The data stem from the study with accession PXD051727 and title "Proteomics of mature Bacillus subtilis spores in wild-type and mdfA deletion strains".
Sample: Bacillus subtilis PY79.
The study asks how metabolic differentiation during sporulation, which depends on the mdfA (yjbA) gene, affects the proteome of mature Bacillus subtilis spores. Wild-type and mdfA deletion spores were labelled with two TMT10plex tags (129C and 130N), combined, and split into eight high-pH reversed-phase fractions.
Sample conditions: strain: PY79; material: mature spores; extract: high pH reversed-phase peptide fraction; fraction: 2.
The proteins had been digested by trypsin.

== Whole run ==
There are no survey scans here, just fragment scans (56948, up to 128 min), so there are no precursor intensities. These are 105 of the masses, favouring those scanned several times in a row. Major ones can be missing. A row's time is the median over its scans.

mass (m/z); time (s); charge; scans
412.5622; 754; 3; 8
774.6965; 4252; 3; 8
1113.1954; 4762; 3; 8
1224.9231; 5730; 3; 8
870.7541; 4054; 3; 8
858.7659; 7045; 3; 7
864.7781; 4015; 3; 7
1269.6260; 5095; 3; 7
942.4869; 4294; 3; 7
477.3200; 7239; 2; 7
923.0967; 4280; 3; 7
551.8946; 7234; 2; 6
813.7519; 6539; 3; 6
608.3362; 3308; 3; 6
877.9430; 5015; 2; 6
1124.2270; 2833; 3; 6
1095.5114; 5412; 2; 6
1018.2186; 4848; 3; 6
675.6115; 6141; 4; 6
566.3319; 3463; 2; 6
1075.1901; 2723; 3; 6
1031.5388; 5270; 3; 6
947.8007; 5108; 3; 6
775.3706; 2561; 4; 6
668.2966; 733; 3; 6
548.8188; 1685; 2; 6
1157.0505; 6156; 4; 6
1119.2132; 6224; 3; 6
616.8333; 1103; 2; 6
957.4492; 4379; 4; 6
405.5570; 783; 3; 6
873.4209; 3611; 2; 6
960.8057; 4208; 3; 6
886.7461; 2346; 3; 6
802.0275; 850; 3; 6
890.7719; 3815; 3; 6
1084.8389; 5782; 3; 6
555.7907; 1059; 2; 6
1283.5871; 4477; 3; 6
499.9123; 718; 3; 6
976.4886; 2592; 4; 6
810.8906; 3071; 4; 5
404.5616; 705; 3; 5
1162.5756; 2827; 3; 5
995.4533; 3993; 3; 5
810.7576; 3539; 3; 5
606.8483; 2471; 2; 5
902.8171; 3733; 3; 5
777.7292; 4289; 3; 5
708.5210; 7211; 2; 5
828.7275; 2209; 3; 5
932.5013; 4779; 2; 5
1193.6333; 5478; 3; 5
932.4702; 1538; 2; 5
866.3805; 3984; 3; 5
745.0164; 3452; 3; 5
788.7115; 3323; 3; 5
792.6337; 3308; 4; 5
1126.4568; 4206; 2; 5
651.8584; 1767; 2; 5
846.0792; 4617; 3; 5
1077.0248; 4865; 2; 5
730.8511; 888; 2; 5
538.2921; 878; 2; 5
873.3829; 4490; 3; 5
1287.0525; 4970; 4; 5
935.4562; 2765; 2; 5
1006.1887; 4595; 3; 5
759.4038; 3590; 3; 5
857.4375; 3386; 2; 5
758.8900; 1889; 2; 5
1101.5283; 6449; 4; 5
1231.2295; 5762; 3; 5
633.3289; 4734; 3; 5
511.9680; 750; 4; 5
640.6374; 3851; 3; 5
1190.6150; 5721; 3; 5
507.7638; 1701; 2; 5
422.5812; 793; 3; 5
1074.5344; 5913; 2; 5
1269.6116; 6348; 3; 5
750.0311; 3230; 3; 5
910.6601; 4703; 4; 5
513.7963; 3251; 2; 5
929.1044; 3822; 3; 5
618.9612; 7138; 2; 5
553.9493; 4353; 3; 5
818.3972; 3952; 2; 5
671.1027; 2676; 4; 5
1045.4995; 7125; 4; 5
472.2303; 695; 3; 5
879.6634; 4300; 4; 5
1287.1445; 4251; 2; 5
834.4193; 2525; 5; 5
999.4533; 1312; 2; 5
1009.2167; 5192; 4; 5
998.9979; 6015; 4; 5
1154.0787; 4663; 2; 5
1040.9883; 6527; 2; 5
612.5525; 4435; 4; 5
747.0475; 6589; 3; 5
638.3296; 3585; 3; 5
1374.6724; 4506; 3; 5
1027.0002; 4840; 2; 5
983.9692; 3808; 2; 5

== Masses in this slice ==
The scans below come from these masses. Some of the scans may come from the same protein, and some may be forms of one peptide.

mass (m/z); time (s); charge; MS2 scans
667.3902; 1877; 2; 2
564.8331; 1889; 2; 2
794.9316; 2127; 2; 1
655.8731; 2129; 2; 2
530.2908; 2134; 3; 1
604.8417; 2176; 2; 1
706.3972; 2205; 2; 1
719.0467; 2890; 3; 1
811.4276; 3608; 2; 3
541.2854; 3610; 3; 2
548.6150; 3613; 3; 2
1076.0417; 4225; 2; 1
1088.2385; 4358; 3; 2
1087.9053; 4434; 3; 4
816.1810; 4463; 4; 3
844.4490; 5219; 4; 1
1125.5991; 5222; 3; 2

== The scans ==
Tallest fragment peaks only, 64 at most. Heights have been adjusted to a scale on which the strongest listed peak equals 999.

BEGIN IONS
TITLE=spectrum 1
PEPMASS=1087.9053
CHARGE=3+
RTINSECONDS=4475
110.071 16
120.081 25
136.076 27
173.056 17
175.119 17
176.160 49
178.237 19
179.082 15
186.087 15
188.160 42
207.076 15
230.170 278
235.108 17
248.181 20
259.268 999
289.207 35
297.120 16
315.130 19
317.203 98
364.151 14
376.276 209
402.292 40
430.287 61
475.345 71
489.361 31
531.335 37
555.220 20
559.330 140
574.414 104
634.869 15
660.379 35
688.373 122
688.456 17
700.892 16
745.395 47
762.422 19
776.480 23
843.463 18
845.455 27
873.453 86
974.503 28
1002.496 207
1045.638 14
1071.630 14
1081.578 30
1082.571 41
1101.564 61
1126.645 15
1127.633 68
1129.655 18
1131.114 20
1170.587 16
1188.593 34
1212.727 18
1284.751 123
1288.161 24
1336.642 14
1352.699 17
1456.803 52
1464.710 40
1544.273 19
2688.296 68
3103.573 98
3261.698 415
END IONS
Matched peaks:
mz,ion
376.276,y1 +K[TMT6plex]
475.345,y2 +V
574.414,y3 +V
688.456,y4 +N
1071.630,y8
1284.751,y10 +RG
1456.803,y12 +GN[Deamidated]
317.203,b1 +[TMT6plex]-S
430.287,b2 +L
559.330,b3 +E
688.373,b4 +E
745.395,b5 +G
873.453,b6 +Q
1002.496,b7 +E
1101.564,b8 +V
1188.593,b9 +S
1464.710,b11 +FE
2688.296,b23
1170.587,b9-H2O
289.207,a1
402.292,a2
531.335,a3
660.379,a4
845.455,a6
974.503,a7
3261.698,p
297.120,internal EGQ-H2O
315.130,internal EGQ
364.151,internal SFE
120.081,F immonium
230.170,cleaved tag
Match: [TMT6plex]-SLEEGQEVSFEIVEGN[Deamidated]RGPQASNVVK[TMT6plex]
How sure: medium, 65%
Runners-up: [TMT6plex]-SLEEGQEVSFEIVEGNRGPQASN[Deamidated]VVK[TMT6plex] - very low, 20%
The site of the modification is ambiguous.
Source protein: Cold shock protein CspD (cspD, P51777)

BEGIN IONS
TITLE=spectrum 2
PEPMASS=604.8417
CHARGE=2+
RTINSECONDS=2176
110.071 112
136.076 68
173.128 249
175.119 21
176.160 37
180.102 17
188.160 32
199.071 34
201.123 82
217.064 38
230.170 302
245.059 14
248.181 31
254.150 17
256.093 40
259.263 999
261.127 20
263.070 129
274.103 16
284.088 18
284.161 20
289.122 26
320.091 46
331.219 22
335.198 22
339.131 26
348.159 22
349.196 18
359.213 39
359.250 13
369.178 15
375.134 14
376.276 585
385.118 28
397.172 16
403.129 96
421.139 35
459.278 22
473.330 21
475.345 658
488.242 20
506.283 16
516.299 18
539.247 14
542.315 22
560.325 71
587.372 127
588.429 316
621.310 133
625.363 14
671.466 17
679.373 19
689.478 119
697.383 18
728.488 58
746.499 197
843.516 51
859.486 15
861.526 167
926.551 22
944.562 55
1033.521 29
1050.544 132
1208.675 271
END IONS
Matched peaks:
mz,ion
376.276,y1 +K[TMT6plex]
475.345,y2 +V
588.429,y3 +I
689.478,y4 +T
746.499,y5 +G
861.526,y6 +D
201.123,b2 +SI
348.159,b3 +M[Oxidation]
359.250,y1-NH3
671.466,y4-H2O
728.488,y5-H2O
843.516,y6-H2O
944.562,y7-CH4SO
284.161,b3-CH4SO
173.128,a2
1208.675,p
256.093,internal DGT-H2O
261.127,internal IM[Oxidation]
263.070,internal M[Oxidation]D
274.103,internal DGT
320.091,internal M[Oxidation]DG
421.139,internal M[Oxidation]DGT
230.170,cleaved tag
Match: SIM[Oxidation]DGTIVK[TMT6plex]
How sure: high, 99%
Runners-up: n/a
Source protein: Putative efflux system component YhbJ (yhbJ, O31593)

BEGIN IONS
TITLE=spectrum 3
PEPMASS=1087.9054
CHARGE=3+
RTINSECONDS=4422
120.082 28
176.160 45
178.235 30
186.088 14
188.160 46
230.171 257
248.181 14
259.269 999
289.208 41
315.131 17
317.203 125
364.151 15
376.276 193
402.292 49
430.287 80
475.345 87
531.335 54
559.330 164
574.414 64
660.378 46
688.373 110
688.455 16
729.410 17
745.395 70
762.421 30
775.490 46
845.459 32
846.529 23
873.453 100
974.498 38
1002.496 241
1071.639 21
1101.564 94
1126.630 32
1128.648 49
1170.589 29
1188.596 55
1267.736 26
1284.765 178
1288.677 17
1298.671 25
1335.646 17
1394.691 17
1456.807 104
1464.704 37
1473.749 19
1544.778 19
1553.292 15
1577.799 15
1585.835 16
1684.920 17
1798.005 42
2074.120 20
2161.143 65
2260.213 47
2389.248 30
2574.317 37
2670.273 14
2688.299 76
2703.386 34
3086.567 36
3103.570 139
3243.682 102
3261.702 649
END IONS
Matched peaks:
mz,ion
376.276,y1 +K[TMT6plex]
475.345,y2 +V
574.414,y3 +V
688.455,y4 +N
775.490,y5 +S
846.529,y6 +A
1071.639,y8 +PQ
1284.765,y10 +RG
1456.807,y12 +GN[Deamidated]
1684.920,y14 +VE
1798.005,y15 +I
2074.120,y17 +FE
2161.143,y18 +S
2260.213,y19 +V
2389.248,y20 +E
2703.386,y23 +EGQ
317.203,b1 +[TMT6plex]-S
430.287,b2 +L
559.330,b3 +E
688.373,b4 +E
745.395,b5 +G
873.453,b6 +Q
1002.496,b7 +E
1101.564,b8 +V
1188.596,b9 +S
1464.704,b11 +FE
1577.799,b12 +I
2688.299,b23
1267.736,y10-NH3
1170.589,b9-H2O
2670.273,b23-H2O
289.208,a1
402.292,a2
531.335,a3
660.378,a4
845.459,a6
974.498,a7
3261.702,p
186.088,internal GQ
315.131,internal EGQ
364.151,internal SFE
120.082,F immonium
230.171,cleaved tag
Match: [TMT6plex]-SLEEGQEVSFEIVEGN[Deamidated]RGPQASNVVK[TMT6plex]
How sure: high, 99%
Runners-up: n/a
Source protein: Cold shock protein CspD (cspD, P51777)

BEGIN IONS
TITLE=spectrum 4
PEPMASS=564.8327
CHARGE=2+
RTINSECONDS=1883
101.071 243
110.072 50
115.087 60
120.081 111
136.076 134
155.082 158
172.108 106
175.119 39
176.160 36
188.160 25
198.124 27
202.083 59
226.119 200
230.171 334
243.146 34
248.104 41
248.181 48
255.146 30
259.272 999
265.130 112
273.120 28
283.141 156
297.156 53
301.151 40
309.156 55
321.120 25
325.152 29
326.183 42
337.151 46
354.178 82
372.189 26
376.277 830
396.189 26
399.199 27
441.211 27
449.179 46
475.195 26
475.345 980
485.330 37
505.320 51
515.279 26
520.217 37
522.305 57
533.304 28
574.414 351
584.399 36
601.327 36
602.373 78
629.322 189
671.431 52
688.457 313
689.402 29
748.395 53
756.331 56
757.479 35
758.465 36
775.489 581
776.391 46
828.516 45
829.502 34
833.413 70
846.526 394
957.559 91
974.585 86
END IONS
Against scan 3, the neutral mass is about 2133.04 Da lighter. Recurring here: scan 3's y1, y2, y3, y4, y5 and y6.
Matched peaks:
mz,ion
376.277,y1 +K[TMT6plex]
475.345,y2 +V
574.414,y3 +V
688.457,y4 +N
775.489,y5 +S
846.526,y6 +A
974.585,y7 +Q
155.082,b2 +GP
283.141,b3 +Q
354.178,b4 +A
441.211,b5 +S
671.431,y4-NH3
757.479,y5-H2O
758.465,y5-NH3
828.516,y6-H2O
829.502,y6-NH3
957.559,y7-NH3
265.130,b3-H2O
337.151,b4-NH3
255.146,a3
326.183,a4
198.124,internal PQ-CO
202.083,internal SN
226.119,internal PQ
273.120,internal ASN
297.156,internal PQA
301.151,internal SNV
372.189,internal ASNV
101.071,Q immonium
230.171,cleaved tag
Match: GPQASNVVK[TMT6plex]
How sure: high, 99%
Runners-up: n/a
Source protein: Cold shock protein CspD (cspD, P51777)

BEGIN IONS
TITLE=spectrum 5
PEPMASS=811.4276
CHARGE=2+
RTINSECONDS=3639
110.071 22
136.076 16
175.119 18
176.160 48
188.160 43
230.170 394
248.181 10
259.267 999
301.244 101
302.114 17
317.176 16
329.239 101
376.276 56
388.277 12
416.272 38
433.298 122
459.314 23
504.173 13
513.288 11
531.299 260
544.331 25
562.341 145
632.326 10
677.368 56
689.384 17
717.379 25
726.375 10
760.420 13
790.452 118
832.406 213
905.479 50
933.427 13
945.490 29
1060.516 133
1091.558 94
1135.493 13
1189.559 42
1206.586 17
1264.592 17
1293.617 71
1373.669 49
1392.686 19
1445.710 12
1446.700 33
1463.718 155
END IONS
Matched peaks:
mz,ion
376.276,y1 +K[TMT6plex]
433.298,y2 +G
562.341,y3 +E
677.368,y4 +D
790.452,y5 +L
905.479,y6 +D
1091.558,y7 +W
1206.586,y8 +D
1293.617,y9 +S
329.239,b1 +[TMT6plex]-V
416.272,b2 +S
531.299,b3 +D
717.379,b4 +W
832.406,b5 +D
945.490,b6 +L
1060.516,b7 +D
1189.559,b8 +E
544.331,y3-H2O
513.288,b3-H2O
301.244,a1
388.277,a2
689.384,a4
302.114,internal DW
504.173,internal SDWD
230.170,cleaved tag
Match: [TMT6plex]-VSDWDLDEGK[TMT6plex]
How sure: high, 99%
Runners-up: n/a
Source protein: Putative efflux system component YhbJ (yhbJ, O31593)

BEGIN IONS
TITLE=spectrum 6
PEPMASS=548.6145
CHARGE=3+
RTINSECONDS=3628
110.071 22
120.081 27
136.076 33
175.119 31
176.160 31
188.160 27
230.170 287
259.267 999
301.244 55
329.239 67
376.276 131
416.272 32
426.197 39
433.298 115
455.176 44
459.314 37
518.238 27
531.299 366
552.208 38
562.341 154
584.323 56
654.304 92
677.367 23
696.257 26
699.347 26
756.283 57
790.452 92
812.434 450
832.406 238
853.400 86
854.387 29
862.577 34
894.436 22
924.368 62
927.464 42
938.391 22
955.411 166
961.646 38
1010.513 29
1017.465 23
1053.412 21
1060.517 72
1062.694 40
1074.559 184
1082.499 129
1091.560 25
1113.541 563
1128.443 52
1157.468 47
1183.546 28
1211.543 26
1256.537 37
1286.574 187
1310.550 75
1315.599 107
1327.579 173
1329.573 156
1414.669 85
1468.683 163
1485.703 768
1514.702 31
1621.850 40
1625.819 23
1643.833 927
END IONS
Against scan 5, this peptide measures about 21.98 Da heavier. The peaks in common include scan 5's b1, b2, b3, b5, y1, y2 and y3. Shifted by that mass: that scan's b7 to 1082.499, b8 to 1211.543, y4 to 699.347, y5 to 812.434, y6 to 927.464.
Matched peaks:
mz,ion
376.276,y1 +K[TMT6plex]
433.298,y2 +G
562.341,y3 +E
699.347,y4 +D[Cation:Na]
812.434,y5 +L
927.464,y6 +D
1113.541,y7 +W
1315.599,y9 +SD
329.239,b1 +[TMT6plex]-V
416.272,b2 +S
531.299,b3 +D
832.406,b5 +WD
1082.499,b7 +LD[Cation:Na]
1211.543,b8 +E
301.244,a1
1183.546,a8
1643.833,p
552.208,internal WDLD[Cation:Na]
230.170,cleaved tag
Match: [TMT6plex]-VSDWDLDEGK[TMT6plex] + a sodium ion in place of a proton (+21.982 Da) (site open)
How sure: fairly high, 90%
Runners-up: n/a
Source protein: Putative efflux system component YhbJ (yhbJ, O31593)

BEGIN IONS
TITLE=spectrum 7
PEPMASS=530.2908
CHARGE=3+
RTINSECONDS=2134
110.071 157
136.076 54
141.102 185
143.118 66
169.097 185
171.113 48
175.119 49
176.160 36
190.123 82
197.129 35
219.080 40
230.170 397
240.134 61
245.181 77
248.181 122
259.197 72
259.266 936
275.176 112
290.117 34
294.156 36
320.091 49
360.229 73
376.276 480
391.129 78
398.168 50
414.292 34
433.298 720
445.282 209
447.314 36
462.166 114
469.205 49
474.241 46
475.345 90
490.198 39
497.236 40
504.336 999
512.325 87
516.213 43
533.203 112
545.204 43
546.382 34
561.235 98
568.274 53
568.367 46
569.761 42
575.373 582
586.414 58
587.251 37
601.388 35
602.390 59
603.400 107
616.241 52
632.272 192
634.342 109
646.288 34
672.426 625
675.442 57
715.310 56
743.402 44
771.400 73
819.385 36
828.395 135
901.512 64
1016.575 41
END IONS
Matched peaks:
mz,ion
376.276,y1 +K[TMT6plex]
433.298,y2 +G
504.336,y3 +A
575.373,y4 +A
672.426,y5 +P
171.113,b2 +VA
490.198,b5 +GDM[Oxidation]
561.235,b6 +A
632.272,b7 +A
497.236,b6-CH4SO
568.274,b7-CH4SO
828.395,b9-H2O
143.118,a2
141.102,internal AP-CO
169.097,internal AP
219.080,internal M[Oxidation]A
240.134,internal APA
290.117,internal M[Oxidation]AA
320.091,internal GDM[Oxidation]
391.129,internal AGDM[Oxidation]
230.170,cleaved tag
Match: VAGDM[Oxidation]AAITAPAAGK[TMT6plex]
How sure: high, 99%
Runners-up: n/a
Source protein: Putative efflux system component YhbJ (yhbJ, O31593)

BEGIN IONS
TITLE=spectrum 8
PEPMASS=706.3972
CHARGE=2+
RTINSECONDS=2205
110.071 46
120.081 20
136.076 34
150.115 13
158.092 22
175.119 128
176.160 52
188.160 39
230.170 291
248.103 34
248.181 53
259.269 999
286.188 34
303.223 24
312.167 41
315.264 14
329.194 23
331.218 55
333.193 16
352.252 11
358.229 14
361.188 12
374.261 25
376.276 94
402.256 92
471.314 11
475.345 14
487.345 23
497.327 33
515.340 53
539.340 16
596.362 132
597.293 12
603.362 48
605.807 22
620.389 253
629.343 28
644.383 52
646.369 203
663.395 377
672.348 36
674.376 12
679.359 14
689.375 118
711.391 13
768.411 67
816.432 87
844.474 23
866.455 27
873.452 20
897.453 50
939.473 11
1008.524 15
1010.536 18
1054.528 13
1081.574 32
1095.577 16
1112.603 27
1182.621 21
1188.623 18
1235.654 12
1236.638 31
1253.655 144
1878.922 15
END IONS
Matched peaks:
mz,ion
376.276,y1 +K[TMT6plex]
539.340,y2 +Y
596.362,y3 +G
711.391,y4 +D
768.411,y5 +G
897.453,y6 +E
1010.536,y7 +I
1081.574,y8 +A
331.218,b1 +[TMT6plex]-T
402.256,b2 +A
515.340,b3 +I
644.383,b4 +E
816.432,b6 +GD
873.452,b7 +G
497.327,b3-H2O
303.223,a1
374.261,a2
487.345,a3
136.076,Y immonium
230.170,cleaved tag
Match: [TMT6plex]-TAIEGDGYK[TMT6plex]
How sure: high, 99%
Runners-up: n/a
Source protein: Cold shock protein CspD (cspD, P51777)

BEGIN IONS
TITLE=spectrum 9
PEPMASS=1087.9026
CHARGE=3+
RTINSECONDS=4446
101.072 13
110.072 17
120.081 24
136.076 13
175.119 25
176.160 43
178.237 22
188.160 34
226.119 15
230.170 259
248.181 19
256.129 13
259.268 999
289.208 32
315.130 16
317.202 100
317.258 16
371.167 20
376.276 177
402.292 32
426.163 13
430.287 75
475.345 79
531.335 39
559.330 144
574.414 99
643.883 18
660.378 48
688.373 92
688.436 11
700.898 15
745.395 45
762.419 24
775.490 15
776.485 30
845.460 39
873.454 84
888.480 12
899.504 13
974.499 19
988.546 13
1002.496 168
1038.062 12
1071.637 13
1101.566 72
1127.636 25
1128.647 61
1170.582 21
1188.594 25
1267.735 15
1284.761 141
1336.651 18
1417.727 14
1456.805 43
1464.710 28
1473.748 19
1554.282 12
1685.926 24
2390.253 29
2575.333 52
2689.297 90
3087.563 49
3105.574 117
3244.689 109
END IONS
The same precursor as scan 3 and at about the same time. The peaks in common include that scan's b11, y1, y2, y3, y5, y8, y10 and y12.
Matched peaks:
mz,ion
376.276,y1 +K[TMT6plex]
475.345,y2 +V
574.414,y3 +V
775.490,y5 +SN
1071.637,y8 +PQA
1284.761,y10 +RG
1456.805,y12 +GN[Deamidated]
899.504,y15++ +IVE
317.202,b1 +[TMT6plex]-S
430.287,b2 +L
559.330,b3 +E
688.373,b4 +E
745.395,b5 +G
873.454,b6 +Q
1002.496,b7 +E
1101.566,b8 +V
1188.594,b9 +S
1464.710,b11 +FE
1267.735,y10-NH3
1170.582,b9-H2O
289.208,a1
402.292,a2
531.335,a3
660.378,a4
845.460,a6
974.499,a7
226.119,internal PQ
315.130,internal EGQ
101.072,Q immonium
120.081,F immonium
230.170,cleaved tag
Match: [TMT6plex]-SLEEGQEVSFEIVEGN[Deamidated]RGPQASNVVK[TMT6plex]
How sure: fairly high, 90%
Runners-up: n/a
Source protein: Cold shock protein CspD (cspD, P51777)

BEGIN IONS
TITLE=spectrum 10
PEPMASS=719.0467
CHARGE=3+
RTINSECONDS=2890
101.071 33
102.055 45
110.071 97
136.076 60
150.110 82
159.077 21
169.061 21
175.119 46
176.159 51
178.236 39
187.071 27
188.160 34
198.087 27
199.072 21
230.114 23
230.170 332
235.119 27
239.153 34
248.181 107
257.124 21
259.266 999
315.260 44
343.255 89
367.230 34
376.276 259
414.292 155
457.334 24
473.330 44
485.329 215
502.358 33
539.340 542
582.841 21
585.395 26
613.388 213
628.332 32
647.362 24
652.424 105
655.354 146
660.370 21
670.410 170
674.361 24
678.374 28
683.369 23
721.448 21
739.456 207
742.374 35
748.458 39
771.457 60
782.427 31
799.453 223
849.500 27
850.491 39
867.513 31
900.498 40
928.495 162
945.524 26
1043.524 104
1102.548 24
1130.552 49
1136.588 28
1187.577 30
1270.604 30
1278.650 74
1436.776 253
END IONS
Matched peaks:
mz,ion
376.276,y1 +K[TMT6plex]
539.340,y2 +Y
652.424,y3 +I
739.456,y4 +S
867.513,y5 +Q
343.255,b1 +[TMT6plex]-L
414.292,b2 +A
485.329,b3 +A
613.388,b4 +Q
670.410,b5 +G
799.453,b6 +E
928.495,b7 +E
1043.524,b8 +N[Deamidated]
1130.552,b9 +S
1187.577,b10 +G
721.448,y4-H2O
849.500,y5-H2O
850.491,y5-NH3
782.427,b6-NH3
1270.604,b11-H2O
315.260,a1
457.334,a3
585.395,a4
771.457,a6
900.498,a7
159.077,internal GT
169.061,internal GE-H2O
187.071,internal GE
230.114,internal TQ
257.124,internal AQG
101.071,Q immonium
102.055,E immonium
136.076,Y immonium
230.170,cleaved tag
Match: [TMT6plex]-LAAQGEEN[Deamidated]SGTQSIYK[TMT6plex]
How sure: high, 99%
Runners-up: n/a
Source protein: Uncharacterized oxidoreductase YkwC (ykwC, O34948)

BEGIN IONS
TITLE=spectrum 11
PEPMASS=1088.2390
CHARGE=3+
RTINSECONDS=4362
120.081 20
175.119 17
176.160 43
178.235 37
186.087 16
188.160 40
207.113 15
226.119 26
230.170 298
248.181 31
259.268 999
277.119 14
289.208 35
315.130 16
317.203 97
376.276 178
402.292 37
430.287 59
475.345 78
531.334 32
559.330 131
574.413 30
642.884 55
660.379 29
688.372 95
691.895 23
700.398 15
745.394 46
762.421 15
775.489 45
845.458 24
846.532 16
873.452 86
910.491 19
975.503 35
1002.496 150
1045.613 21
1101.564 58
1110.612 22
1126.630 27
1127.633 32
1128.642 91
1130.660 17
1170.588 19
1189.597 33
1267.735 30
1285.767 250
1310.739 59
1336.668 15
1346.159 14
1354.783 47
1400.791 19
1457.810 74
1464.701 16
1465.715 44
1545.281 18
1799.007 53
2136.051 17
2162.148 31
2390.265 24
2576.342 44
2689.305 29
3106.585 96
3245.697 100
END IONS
Matched peaks:
mz,ion
376.276,y1 +K[TMT6plex]
475.345,y2 +V
574.413,y3 +V
775.489,y5 +SN
846.532,y6 +A
642.884,y10++
700.398,y11++ +N[Deamidated]
317.203,b1 +[TMT6plex]-S
430.287,b2 +L
559.330,b3 +E
688.372,b4 +E
745.394,b5 +G
873.452,b6 +Q
1002.496,b7 +E
1101.564,b8 +V
1464.701,b11 +SFE
1267.735,y10-NH3
1170.588,b9-H2O
289.208,a1
402.292,a2
531.334,a3
660.379,a4
845.458,a6
315.130,internal EGQ
120.081,F immonium
230.170,cleaved tag
1465.715,b11 iso1
Match: [TMT6plex]-SLEEGQEVSFEIVEGN[Deamidated]RGPQASNVVK[TMT6plex] at M+1
How sure: fairly high, 90%
Runners-up: n/a
Source protein: Cold shock protein CspD (cspD, P51777)

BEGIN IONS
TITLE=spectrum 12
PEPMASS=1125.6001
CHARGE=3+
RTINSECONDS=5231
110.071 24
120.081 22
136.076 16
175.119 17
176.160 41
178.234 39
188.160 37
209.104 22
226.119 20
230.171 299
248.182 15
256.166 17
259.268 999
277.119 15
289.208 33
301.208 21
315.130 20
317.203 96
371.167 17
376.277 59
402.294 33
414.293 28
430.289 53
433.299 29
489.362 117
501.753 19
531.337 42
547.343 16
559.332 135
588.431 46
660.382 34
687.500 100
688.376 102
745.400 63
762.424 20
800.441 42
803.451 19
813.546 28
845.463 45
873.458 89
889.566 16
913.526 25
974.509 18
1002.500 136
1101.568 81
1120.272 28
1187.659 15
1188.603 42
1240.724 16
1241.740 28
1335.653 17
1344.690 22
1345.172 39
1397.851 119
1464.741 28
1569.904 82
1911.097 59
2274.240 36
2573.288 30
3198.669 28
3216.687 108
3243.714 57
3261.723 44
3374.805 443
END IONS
Relative to scan 3, the neutral mass is about 113.08 Da heavier. Recurring here: scan 3's b2, b3, b4, b5, b6, b7, b8 and b9. Moved by the same mass: that scan's y1 to 489.362 (y2 here), y2 to 588.431 (y3 here), y3 to 687.500 (y4 here), y10 to 1397.851 (y11 here), y12 to 1569.904 (y13 here).
Matched peaks:
mz,ion
489.362,y2 +K[TMT6plex]L
588.431,y3 +V
687.500,y4 +V
1241.740,y10
1397.851,y11 +R
1569.904,y13 +GN[Deamidated]
1911.097,y16 +IVE
2274.240,y19 +SFE
317.203,b1 +[TMT6plex]-S
430.289,b2 +L
559.332,b3 +E
688.376,b4 +E
745.400,b5 +G
873.458,b6 +Q
1002.500,b7 +E
1101.568,b8 +V
1188.603,b9 +S
3243.714,b26
1464.741,y25-NH3++
289.208,a1
402.294,a2
531.337,a3
660.382,a4
845.463,a6
974.509,a7
3374.805,p
315.130,internal EGQ
120.081,F immonium
230.171,cleaved tag
Match: [TMT6plex]-SLEEGQEVSFEIVEGN[Deamidated]RGPQASNVVK[TMT6plex]L
How sure: medium, 70%
Runners-up: [TMT6plex]-SLEEGQEVSFEIVEGNRGPQASN[Deamidated]VVK[TMT6plex]L - very low, 25%
The site of the modification is ambiguous.
Source protein: Cold shock protein CspD (cspD, P51777)

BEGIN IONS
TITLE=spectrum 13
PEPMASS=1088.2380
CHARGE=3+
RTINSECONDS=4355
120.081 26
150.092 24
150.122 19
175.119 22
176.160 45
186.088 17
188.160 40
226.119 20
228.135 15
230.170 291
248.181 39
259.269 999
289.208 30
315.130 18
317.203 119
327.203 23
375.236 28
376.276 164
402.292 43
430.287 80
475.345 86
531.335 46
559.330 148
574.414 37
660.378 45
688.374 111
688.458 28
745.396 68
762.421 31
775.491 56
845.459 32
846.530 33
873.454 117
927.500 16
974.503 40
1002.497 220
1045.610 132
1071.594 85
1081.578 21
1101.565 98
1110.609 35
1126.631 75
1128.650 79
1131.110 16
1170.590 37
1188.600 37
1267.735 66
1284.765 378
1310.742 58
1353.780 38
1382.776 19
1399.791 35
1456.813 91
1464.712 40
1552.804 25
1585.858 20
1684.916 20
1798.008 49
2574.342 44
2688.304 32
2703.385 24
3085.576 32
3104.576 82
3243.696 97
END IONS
Matched peaks:
mz,ion
376.276,y1 +K[TMT6plex]
475.345,y2 +V
574.414,y3 +V
688.458,y4 +N
775.491,y5 +S
846.530,y6 +A
1284.765,y10
1399.791,y11 +N[Deamidated]
1456.813,y12 +G
1585.858,y13 +E
1684.916,y14 +V
1798.008,y15 +I
2574.342,y22
2703.385,y23 +E
317.203,b1 +[TMT6plex]-S
430.287,b2 +L
559.330,b3 +E
688.374,b4 +E
745.396,b5 +G
873.454,b6 +Q
1002.497,b7 +E
1101.565,b8 +V
1188.600,b9 +S
1464.712,b11 +FE
2688.304,b23
1267.735,y10-NH3
1170.590,b9-H2O
289.208,a1
402.292,a2
531.335,a3
660.378,a4
845.459,a6
974.503,a7
186.088,internal GQ
226.119,internal PQ
315.130,internal EGQ
120.081,F immonium
230.170,cleaved tag
Match: [TMT6plex]-SLEEGQEVSFEIVEGN[Deamidated]RGPQASNVVK[TMT6plex] at M+1
How sure: fairly high, 90%
Runners-up: n/a
Source protein: Cold shock protein CspD (cspD, P51777)

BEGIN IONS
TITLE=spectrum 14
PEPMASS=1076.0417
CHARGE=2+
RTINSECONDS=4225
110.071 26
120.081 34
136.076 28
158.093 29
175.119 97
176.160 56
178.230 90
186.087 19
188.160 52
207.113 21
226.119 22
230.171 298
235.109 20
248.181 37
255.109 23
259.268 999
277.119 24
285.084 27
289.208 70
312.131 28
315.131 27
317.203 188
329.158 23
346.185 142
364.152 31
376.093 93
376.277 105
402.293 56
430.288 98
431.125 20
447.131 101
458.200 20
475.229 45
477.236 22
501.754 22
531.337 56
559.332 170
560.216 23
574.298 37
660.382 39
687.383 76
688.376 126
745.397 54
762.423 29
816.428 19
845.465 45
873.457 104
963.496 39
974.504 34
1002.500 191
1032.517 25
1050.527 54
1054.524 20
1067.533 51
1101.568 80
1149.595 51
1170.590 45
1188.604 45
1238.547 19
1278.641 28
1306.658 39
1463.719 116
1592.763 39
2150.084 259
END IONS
Against scan 9, this peptide measures about 1110.62 Da lighter. Shared peaks include that scan's b2, b3, b4, b5, b6, b7, b8 and b9. Shifted by that mass: scan 9's y12 to 346.185 (y3 here).
Matched peaks:
mz,ion
175.119,y1 +R
346.185,y3 +GN
475.229,y4 +E
574.298,y5 +V
687.383,y6 +I
816.428,y7 +E
963.496,y8 +F
1050.527,y9 +S
1149.595,y10 +V
1278.641,y11 +E
1463.719,y13 +GQ
1592.763,y14 +E
317.203,b1 +[TMT6plex]-S
430.288,b2 +L
559.332,b3 +E
688.376,b4 +E
745.397,b5 +G
873.457,b6 +Q
1002.500,b7 +E
1101.568,b8 +V
1188.604,b9 +S
158.093,y1-NH3
329.158,y3-NH3
458.200,y4-NH3
1032.517,y9-H2O
1170.590,b9-H2O
289.208,a1
402.293,a2
531.337,a3
660.382,a4
845.465,a6
974.504,a7
1067.533,p-NH3++
186.087,internal GQ
207.113,internal SF-CO
235.109,internal SF
277.119,internal FE
315.131,internal EGQ
364.152,internal SFE
477.236,internal SFEI
120.081,F immonium
230.171,cleaved tag
Match: [TMT6plex]-SLEEGQEVSFEIVEGNR
How sure: high, 99%
Runners-up: n/a
Source protein: Cold shock protein CspD (cspD, P51777)

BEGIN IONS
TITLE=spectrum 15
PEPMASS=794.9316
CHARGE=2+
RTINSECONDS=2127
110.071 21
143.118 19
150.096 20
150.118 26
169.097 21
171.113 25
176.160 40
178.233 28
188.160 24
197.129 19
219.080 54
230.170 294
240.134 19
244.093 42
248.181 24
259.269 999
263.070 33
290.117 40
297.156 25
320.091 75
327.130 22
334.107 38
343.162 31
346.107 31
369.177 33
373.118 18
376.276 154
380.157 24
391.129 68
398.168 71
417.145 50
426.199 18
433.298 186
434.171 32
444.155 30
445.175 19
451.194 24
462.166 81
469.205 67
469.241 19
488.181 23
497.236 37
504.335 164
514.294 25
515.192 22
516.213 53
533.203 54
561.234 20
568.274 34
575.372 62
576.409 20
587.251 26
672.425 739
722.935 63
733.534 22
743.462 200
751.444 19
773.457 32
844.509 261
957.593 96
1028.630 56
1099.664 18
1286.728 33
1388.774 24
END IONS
Same neutral mass as scan 7, in a different charge state and at about the same time. Shared peaks include that scan's b2, b6, y1, y2, y3, y4 and y5.
Matched peaks:
mz,ion
376.276,y1 +K[TMT6plex]
433.298,y2 +G
504.335,y3 +A
575.372,y4 +A
672.425,y5 +P
743.462,y6 +A
844.509,y7 +T
957.593,y8 +I
1028.630,y9 +A
1099.664,y10 +A
171.113,b2 +VA
343.162,b4 +GD
561.234,b6 +M[Oxidation]A
426.199,b5-CH4SO
497.236,b6-CH4SO
568.274,b7-CH4SO
143.118,a2
169.097,internal AP
219.080,internal M[Oxidation]A
240.134,internal APA
244.093,internal AGD
263.070,internal DM[Oxidation]
290.117,internal M[Oxidation]AA
297.156,internal PAAG
320.091,internal GDM[Oxidation]
334.107,internal DM[Oxidation]A
391.129,internal AGDM[Oxidation]
230.170,cleaved tag
Match: VAGDM[Oxidation]AAITAPAAGK[TMT6plex]
How sure: high, 99%
Runners-up: n/a
Source protein: Putative efflux system component YhbJ (yhbJ, O31593)

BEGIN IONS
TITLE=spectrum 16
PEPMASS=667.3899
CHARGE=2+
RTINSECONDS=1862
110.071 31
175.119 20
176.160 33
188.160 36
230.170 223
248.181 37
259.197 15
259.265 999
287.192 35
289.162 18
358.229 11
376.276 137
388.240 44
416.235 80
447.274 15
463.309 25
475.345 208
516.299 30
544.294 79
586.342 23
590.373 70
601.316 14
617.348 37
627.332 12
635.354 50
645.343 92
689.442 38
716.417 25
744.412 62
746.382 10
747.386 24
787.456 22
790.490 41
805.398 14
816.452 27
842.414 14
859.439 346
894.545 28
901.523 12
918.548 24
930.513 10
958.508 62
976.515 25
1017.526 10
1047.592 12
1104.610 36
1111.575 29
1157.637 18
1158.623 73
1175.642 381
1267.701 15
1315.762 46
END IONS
Matched peaks:
mz,ion
376.276,y1 +K[TMT6plex]
475.345,y2 +V
590.373,y3 +D
689.442,y4 +V
790.490,y5 +T
918.548,y6 +Q
1047.592,y7 +E
287.192,b1 +[TMT6plex]-G
416.235,b2 +E
544.294,b3 +Q
645.343,b4 +T
744.412,b5 +V
859.439,b6 +D
958.508,b7 +V
901.523,y6-NH3
627.332,b4-H2O
842.414,b6-NH3
259.197,a1
388.240,a2
516.299,a3
617.348,a4
716.417,a5
930.513,a7
230.170,cleaved tag
Match: [TMT6plex]-GEQTVDVK[TMT6plex]
How sure: high, 99%
Runners-up: n/a
Source protein: Putative efflux system component YhbJ (yhbJ, O31593)

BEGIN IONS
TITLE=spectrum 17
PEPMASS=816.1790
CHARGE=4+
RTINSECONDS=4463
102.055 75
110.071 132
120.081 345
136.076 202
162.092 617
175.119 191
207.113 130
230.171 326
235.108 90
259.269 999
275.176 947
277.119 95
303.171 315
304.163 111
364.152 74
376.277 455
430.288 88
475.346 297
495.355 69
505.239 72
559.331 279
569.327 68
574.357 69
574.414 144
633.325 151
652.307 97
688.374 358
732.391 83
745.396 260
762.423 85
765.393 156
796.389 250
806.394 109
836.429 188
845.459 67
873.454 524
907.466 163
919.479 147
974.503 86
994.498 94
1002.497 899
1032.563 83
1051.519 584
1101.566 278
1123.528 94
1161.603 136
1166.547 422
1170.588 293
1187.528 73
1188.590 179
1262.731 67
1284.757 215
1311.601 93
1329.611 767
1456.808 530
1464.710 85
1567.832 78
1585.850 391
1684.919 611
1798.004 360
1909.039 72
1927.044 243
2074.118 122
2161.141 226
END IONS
Same neutral mass as scan 9, at another charge and at about the same time. Recurring here: that scan's b8, b9, b11, y1, y2, y3, y10 and y12.
Matched peaks:
mz,ion
376.277,y1 +K[TMT6plex]
475.346,y2 +V
574.414,y3 +V
1284.757,y10
1456.808,y12 +GN[Deamidated]
1585.850,y13 +E
1684.919,y14 +V
1798.004,y15 +I
1927.044,y16 +E
2074.118,y17 +F
2161.141,y18 +S
430.288,b2 +[TMT6plex]-SL
559.331,b3 +E
688.374,b4 +E
745.396,b5 +G
873.454,b6 +Q
1002.497,b7 +E
1101.566,b8 +V
1188.590,b9 +S
1464.710,b11 +FE
1567.832,y13-H2O
1909.039,y16-H2O
1170.588,b9-H2O
845.459,a6
974.503,a7
207.113,internal SF-CO
235.108,internal SF
277.119,internal FE
364.152,internal SFE
102.055,E immonium
120.081,F immonium
230.171,cleaved tag
Match: [TMT6plex]-SLEEGQEVSFEIVEGN[Deamidated]RGPQASNVVK[TMT6plex]
How sure: low, 50%
Runners-up: [TMT6plex]-SLEEGQEVSFEIVEGNRGPQASN[Deamidated]VVK[TMT6plex] - low, 40%
The site of the modification is ambiguous.
Source protein: Cold shock protein CspD (cspD, P51777)

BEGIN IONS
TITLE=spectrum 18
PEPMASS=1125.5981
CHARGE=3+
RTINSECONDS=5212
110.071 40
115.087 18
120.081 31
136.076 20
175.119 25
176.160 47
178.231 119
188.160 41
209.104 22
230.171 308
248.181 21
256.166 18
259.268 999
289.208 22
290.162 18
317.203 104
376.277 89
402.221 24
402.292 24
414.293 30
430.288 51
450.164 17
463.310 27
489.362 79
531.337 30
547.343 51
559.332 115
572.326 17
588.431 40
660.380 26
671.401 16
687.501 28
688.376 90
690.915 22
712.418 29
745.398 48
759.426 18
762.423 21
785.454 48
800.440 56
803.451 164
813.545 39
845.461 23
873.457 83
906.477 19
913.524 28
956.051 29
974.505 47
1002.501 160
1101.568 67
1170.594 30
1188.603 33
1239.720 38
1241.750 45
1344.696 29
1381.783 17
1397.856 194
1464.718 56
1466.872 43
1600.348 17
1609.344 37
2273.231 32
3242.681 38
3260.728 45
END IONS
Against scan 3, the neutral mass is about 113.08 Da heavier. The peaks in common include scan 3's b3, b4, b5, b6, b7, b8, b9 and b11. Shifted by that mass: that scan's y1 to 489.362 (y2 here), y2 to 588.431 (y3 here), y3 to 687.501 (y4 here), y10 to 1397.856 (y11 here).
Matched peaks:
mz,ion
489.362,y2 +K[TMT6plex]L
588.431,y3 +V
687.501,y4 +V
1241.750,y10
1397.856,y11 +R
785.454,y13++ +GN[Deamidated]
956.051,y16++ +IVE
317.203,b1 +[TMT6plex]-S
430.288,b2 +L
559.332,b3 +E
688.376,b4 +E
745.398,b5 +G
873.457,b6 +Q
1002.501,b7 +E
1101.568,b8 +V
1188.603,b9 +S
1464.718,b11 +FE
690.915,y11-NH3++
1170.594,b9-H2O
289.208,a1
402.292,a2
531.337,a3
660.380,a4
845.461,a6
974.505,a7
120.081,F immonium
230.171,cleaved tag
Match: [TMT6plex]-SLEEGQEVSFEIVEGN[Deamidated]RGPQASNVVK[TMT6plex]L
How sure: high, 98%
Runners-up: n/a
Source protein: Cold shock protein CspD (cspD, P51777)

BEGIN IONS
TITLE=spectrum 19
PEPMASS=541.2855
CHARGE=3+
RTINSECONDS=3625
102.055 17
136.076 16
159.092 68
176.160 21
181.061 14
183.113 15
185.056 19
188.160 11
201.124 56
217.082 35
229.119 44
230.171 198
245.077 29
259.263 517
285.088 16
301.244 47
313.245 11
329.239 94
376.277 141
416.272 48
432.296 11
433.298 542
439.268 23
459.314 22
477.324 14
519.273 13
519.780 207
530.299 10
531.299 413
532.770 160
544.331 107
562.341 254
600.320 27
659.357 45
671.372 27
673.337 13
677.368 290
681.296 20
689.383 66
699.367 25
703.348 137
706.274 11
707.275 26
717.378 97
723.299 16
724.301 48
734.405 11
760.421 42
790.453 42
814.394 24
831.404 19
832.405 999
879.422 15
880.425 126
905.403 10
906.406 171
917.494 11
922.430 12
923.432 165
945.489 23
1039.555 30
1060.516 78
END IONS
The same neutral mass as scan 5, in a different charge state and at about the same time. Recurring here: scan 5's b5, b6, b7, y1, y2, y3, y4 and y5.
Matched peaks:
mz,ion
376.277,y1 +K[TMT6plex]
433.298,y2 +G
562.341,y3 +E
677.368,y4 +D
790.453,y5 +L
329.239,b1 +[TMT6plex]-V
416.272,b2 +S
531.299,b3 +D
717.378,b4 +W
832.405,b5 +D
945.489,b6 +L
1060.516,b7 +D
544.331,y3-H2O
659.357,y4-H2O
699.367,b4-H2O
814.394,b5-H2O
301.244,a1
689.383,a4
917.494,a6
201.124,internal DL-CO
217.082,internal DE-CO
229.119,internal DL
245.077,internal DE
102.055,E immonium
159.092,W immonium
230.171,cleaved tag
Match: [TMT6plex]-VSDWDLDEGK[TMT6plex]
How sure: high, 99%
Runners-up: n/a
Source protein: Putative efflux system component YhbJ (yhbJ, O31593)

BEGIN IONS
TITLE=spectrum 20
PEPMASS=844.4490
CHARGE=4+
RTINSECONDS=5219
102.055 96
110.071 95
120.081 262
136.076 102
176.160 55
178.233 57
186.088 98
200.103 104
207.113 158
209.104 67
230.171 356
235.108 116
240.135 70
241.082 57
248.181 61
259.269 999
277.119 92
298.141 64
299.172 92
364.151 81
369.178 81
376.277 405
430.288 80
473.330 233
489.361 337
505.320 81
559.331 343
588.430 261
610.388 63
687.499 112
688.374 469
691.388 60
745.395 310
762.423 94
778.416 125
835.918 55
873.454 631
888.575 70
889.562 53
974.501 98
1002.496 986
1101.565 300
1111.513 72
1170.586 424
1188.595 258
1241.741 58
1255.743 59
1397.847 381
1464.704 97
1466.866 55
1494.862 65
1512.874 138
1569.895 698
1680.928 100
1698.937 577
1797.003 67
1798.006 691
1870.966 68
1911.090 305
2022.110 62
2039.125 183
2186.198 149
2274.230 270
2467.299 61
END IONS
Same neutral mass as scan 18, at another charge and at about the same time. Shared peaks include scan 18's b8, b9, b11, y2, y3, y4, y10 and y11.
Matched peaks:
mz,ion
489.361,y2 +K[TMT6plex]L
588.430,y3 +V
687.499,y4 +V
888.575,y6 +SN
1241.741,y10
1397.847,y11 +R
1512.874,y12 +N[Deamidated]
1569.895,y13 +G
1698.937,y14 +E
1798.006,y15 +V
1911.090,y16 +I
2274.230,y19 +SFE
430.288,b2 +[TMT6plex]-SL
559.331,b3 +E
688.374,b4 +E
745.395,b5 +G
873.454,b6 +Q
1002.496,b7 +E
1101.565,b8 +V
1188.595,b9 +S
1464.704,b11 +FE
1494.862,y12-H2O
1680.928,y14-H2O
2022.110,y17-H2O
1170.586,b9-H2O
974.501,a7
186.088,internal GQ
200.103,internal QA
207.113,internal SF-CO
235.108,internal SF
277.119,internal FE
364.151,internal SFE
102.055,E immonium
120.081,F immonium
230.171,cleaved tag
Match: [TMT6plex]-SLEEGQEVSFEIVEGN[Deamidated]RGPQASNVVK[TMT6plex]L
How sure: fairly high, 90%
Runners-up: [TMT6plex]-SLEEGQEVSFEIVEGNRGPQASN[Deamidated]VVK[TMT6plex]L - very low, 5%
The site of the modification is ambiguous.
Source protein: Cold shock protein CspD (cspD, P51777)

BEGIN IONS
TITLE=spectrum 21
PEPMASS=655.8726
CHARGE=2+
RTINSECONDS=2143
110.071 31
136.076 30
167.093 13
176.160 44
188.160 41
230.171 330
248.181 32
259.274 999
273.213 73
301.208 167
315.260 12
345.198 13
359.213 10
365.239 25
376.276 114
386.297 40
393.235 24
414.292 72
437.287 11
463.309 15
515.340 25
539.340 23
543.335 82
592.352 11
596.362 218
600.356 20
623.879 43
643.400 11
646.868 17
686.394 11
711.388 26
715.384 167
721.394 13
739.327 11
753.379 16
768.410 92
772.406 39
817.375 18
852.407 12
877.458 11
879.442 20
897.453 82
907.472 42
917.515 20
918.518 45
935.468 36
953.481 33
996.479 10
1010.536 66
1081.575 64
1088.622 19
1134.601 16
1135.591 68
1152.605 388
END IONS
Against scan 8, this peptide measures about 101.05 Da lighter. Recurring here: scan 8's y1, y2, y3, y4, y5, y6 and y7. Shifted by that mass: that scan's b2 to 301.208 (b1 here), b3 to 414.292 (b2 here), b4 to 543.335 (b3 here), b6 to 715.384 (b5 here), b7 to 772.406 (b6 here).
Matched peaks:
mz,ion
376.276,y1 +K[TMT6plex]
539.340,y2 +Y
596.362,y3 +G
711.388,y4 +D
768.410,y5 +G
897.453,y6 +E
1010.536,y7 +I
301.208,b1 +[TMT6plex]-A
414.292,b2 +I
543.335,b3 +E
600.356,b4 +G
715.384,b5 +D
772.406,b6 +G
935.468,b7 +Y
879.442,y6-H2O
273.213,a1
386.297,a2
515.340,a3
907.472,a7
646.868,p-H2O++
136.076,Y immonium
230.171,cleaved tag
Match: [TMT6plex]-AIEGDGYK[TMT6plex]
How sure: high, 99%
Runners-up: n/a
Source protein: Cold shock protein CspD (cspD, P51777)

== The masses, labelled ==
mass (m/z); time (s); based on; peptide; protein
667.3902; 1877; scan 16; [TMT6plex]-GEQTVDVK[TMT6plex]; yhbJ
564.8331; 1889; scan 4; GPQASNVVK[TMT6plex]; cspD
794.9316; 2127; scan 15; VAGDM[Oxidation]AAITAPAAGK[TMT6plex]; yhbJ
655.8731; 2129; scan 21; [TMT6plex]-AIEGDGYK[TMT6plex]; cspD
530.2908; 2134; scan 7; VAGDM[Oxidation]AAITAPAAGK[TMT6plex]; yhbJ
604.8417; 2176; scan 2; SIM[Oxidation]DGTIVK[TMT6plex]; yhbJ
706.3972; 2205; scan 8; [TMT6plex]-TAIEGDGYK[TMT6plex]; cspD
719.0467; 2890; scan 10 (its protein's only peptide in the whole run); [TMT6plex]-LAAQGEEN[Deamidated]SGTQSIYK[TMT6plex]; ykwC (rests on one peptide)
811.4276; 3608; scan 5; [TMT6plex]-VSDWDLDEGK[TMT6plex]; yhbJ
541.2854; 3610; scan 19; [TMT6plex]-VSDWDLDEGK[TMT6plex]; yhbJ
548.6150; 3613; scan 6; [TMT6plex]-VSDWDLDEGK[TMT6plex] + a sodium ion in place of a proton (+21.982 Da) (site open); yhbJ
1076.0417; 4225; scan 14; [TMT6plex]-SLEEGQEVSFEIVEGNR; cspD
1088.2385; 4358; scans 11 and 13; [TMT6plex]-SLEEGQEVSFEIVEGN[Deamidated]RGPQASNVVK[TMT6plex] at M+1; cspD
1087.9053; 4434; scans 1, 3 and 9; [TMT6plex]-SLEEGQEVSFEIVEGN[Deamidated]RGPQASNVVK[TMT6plex]; cspD
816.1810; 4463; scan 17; [TMT6plex]-SLEEGQEVSFEIVEGN[Deamidated]RGPQASNVVK[TMT6plex] (site uncertain); cspD
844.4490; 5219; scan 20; [TMT6plex]-SLEEGQEVSFEIVEGN[Deamidated]RGPQASNVVK[TMT6plex]L (site uncertain); cspD
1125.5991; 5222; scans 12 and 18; [TMT6plex]-SLEEGQEVSFEIVEGN[Deamidated]RGPQASNVVK[TMT6plex]L; cspD

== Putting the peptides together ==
- Scans 1, 3, 4, 8, 9, 11, 12, 13, 14, 17, 18, 20 and 21: 6 peptides of Cold shock protein CspD (cspD, P51777). These scans cover residues 31-66 of its 66 residues.
- Scans 2, 5, 6, 7, 15, 16 and 19: 4 peptides of Putative efflux system component YhbJ (yhbJ, O31593). These scans cover residues 53-77 and 90-106 of its 221 residues.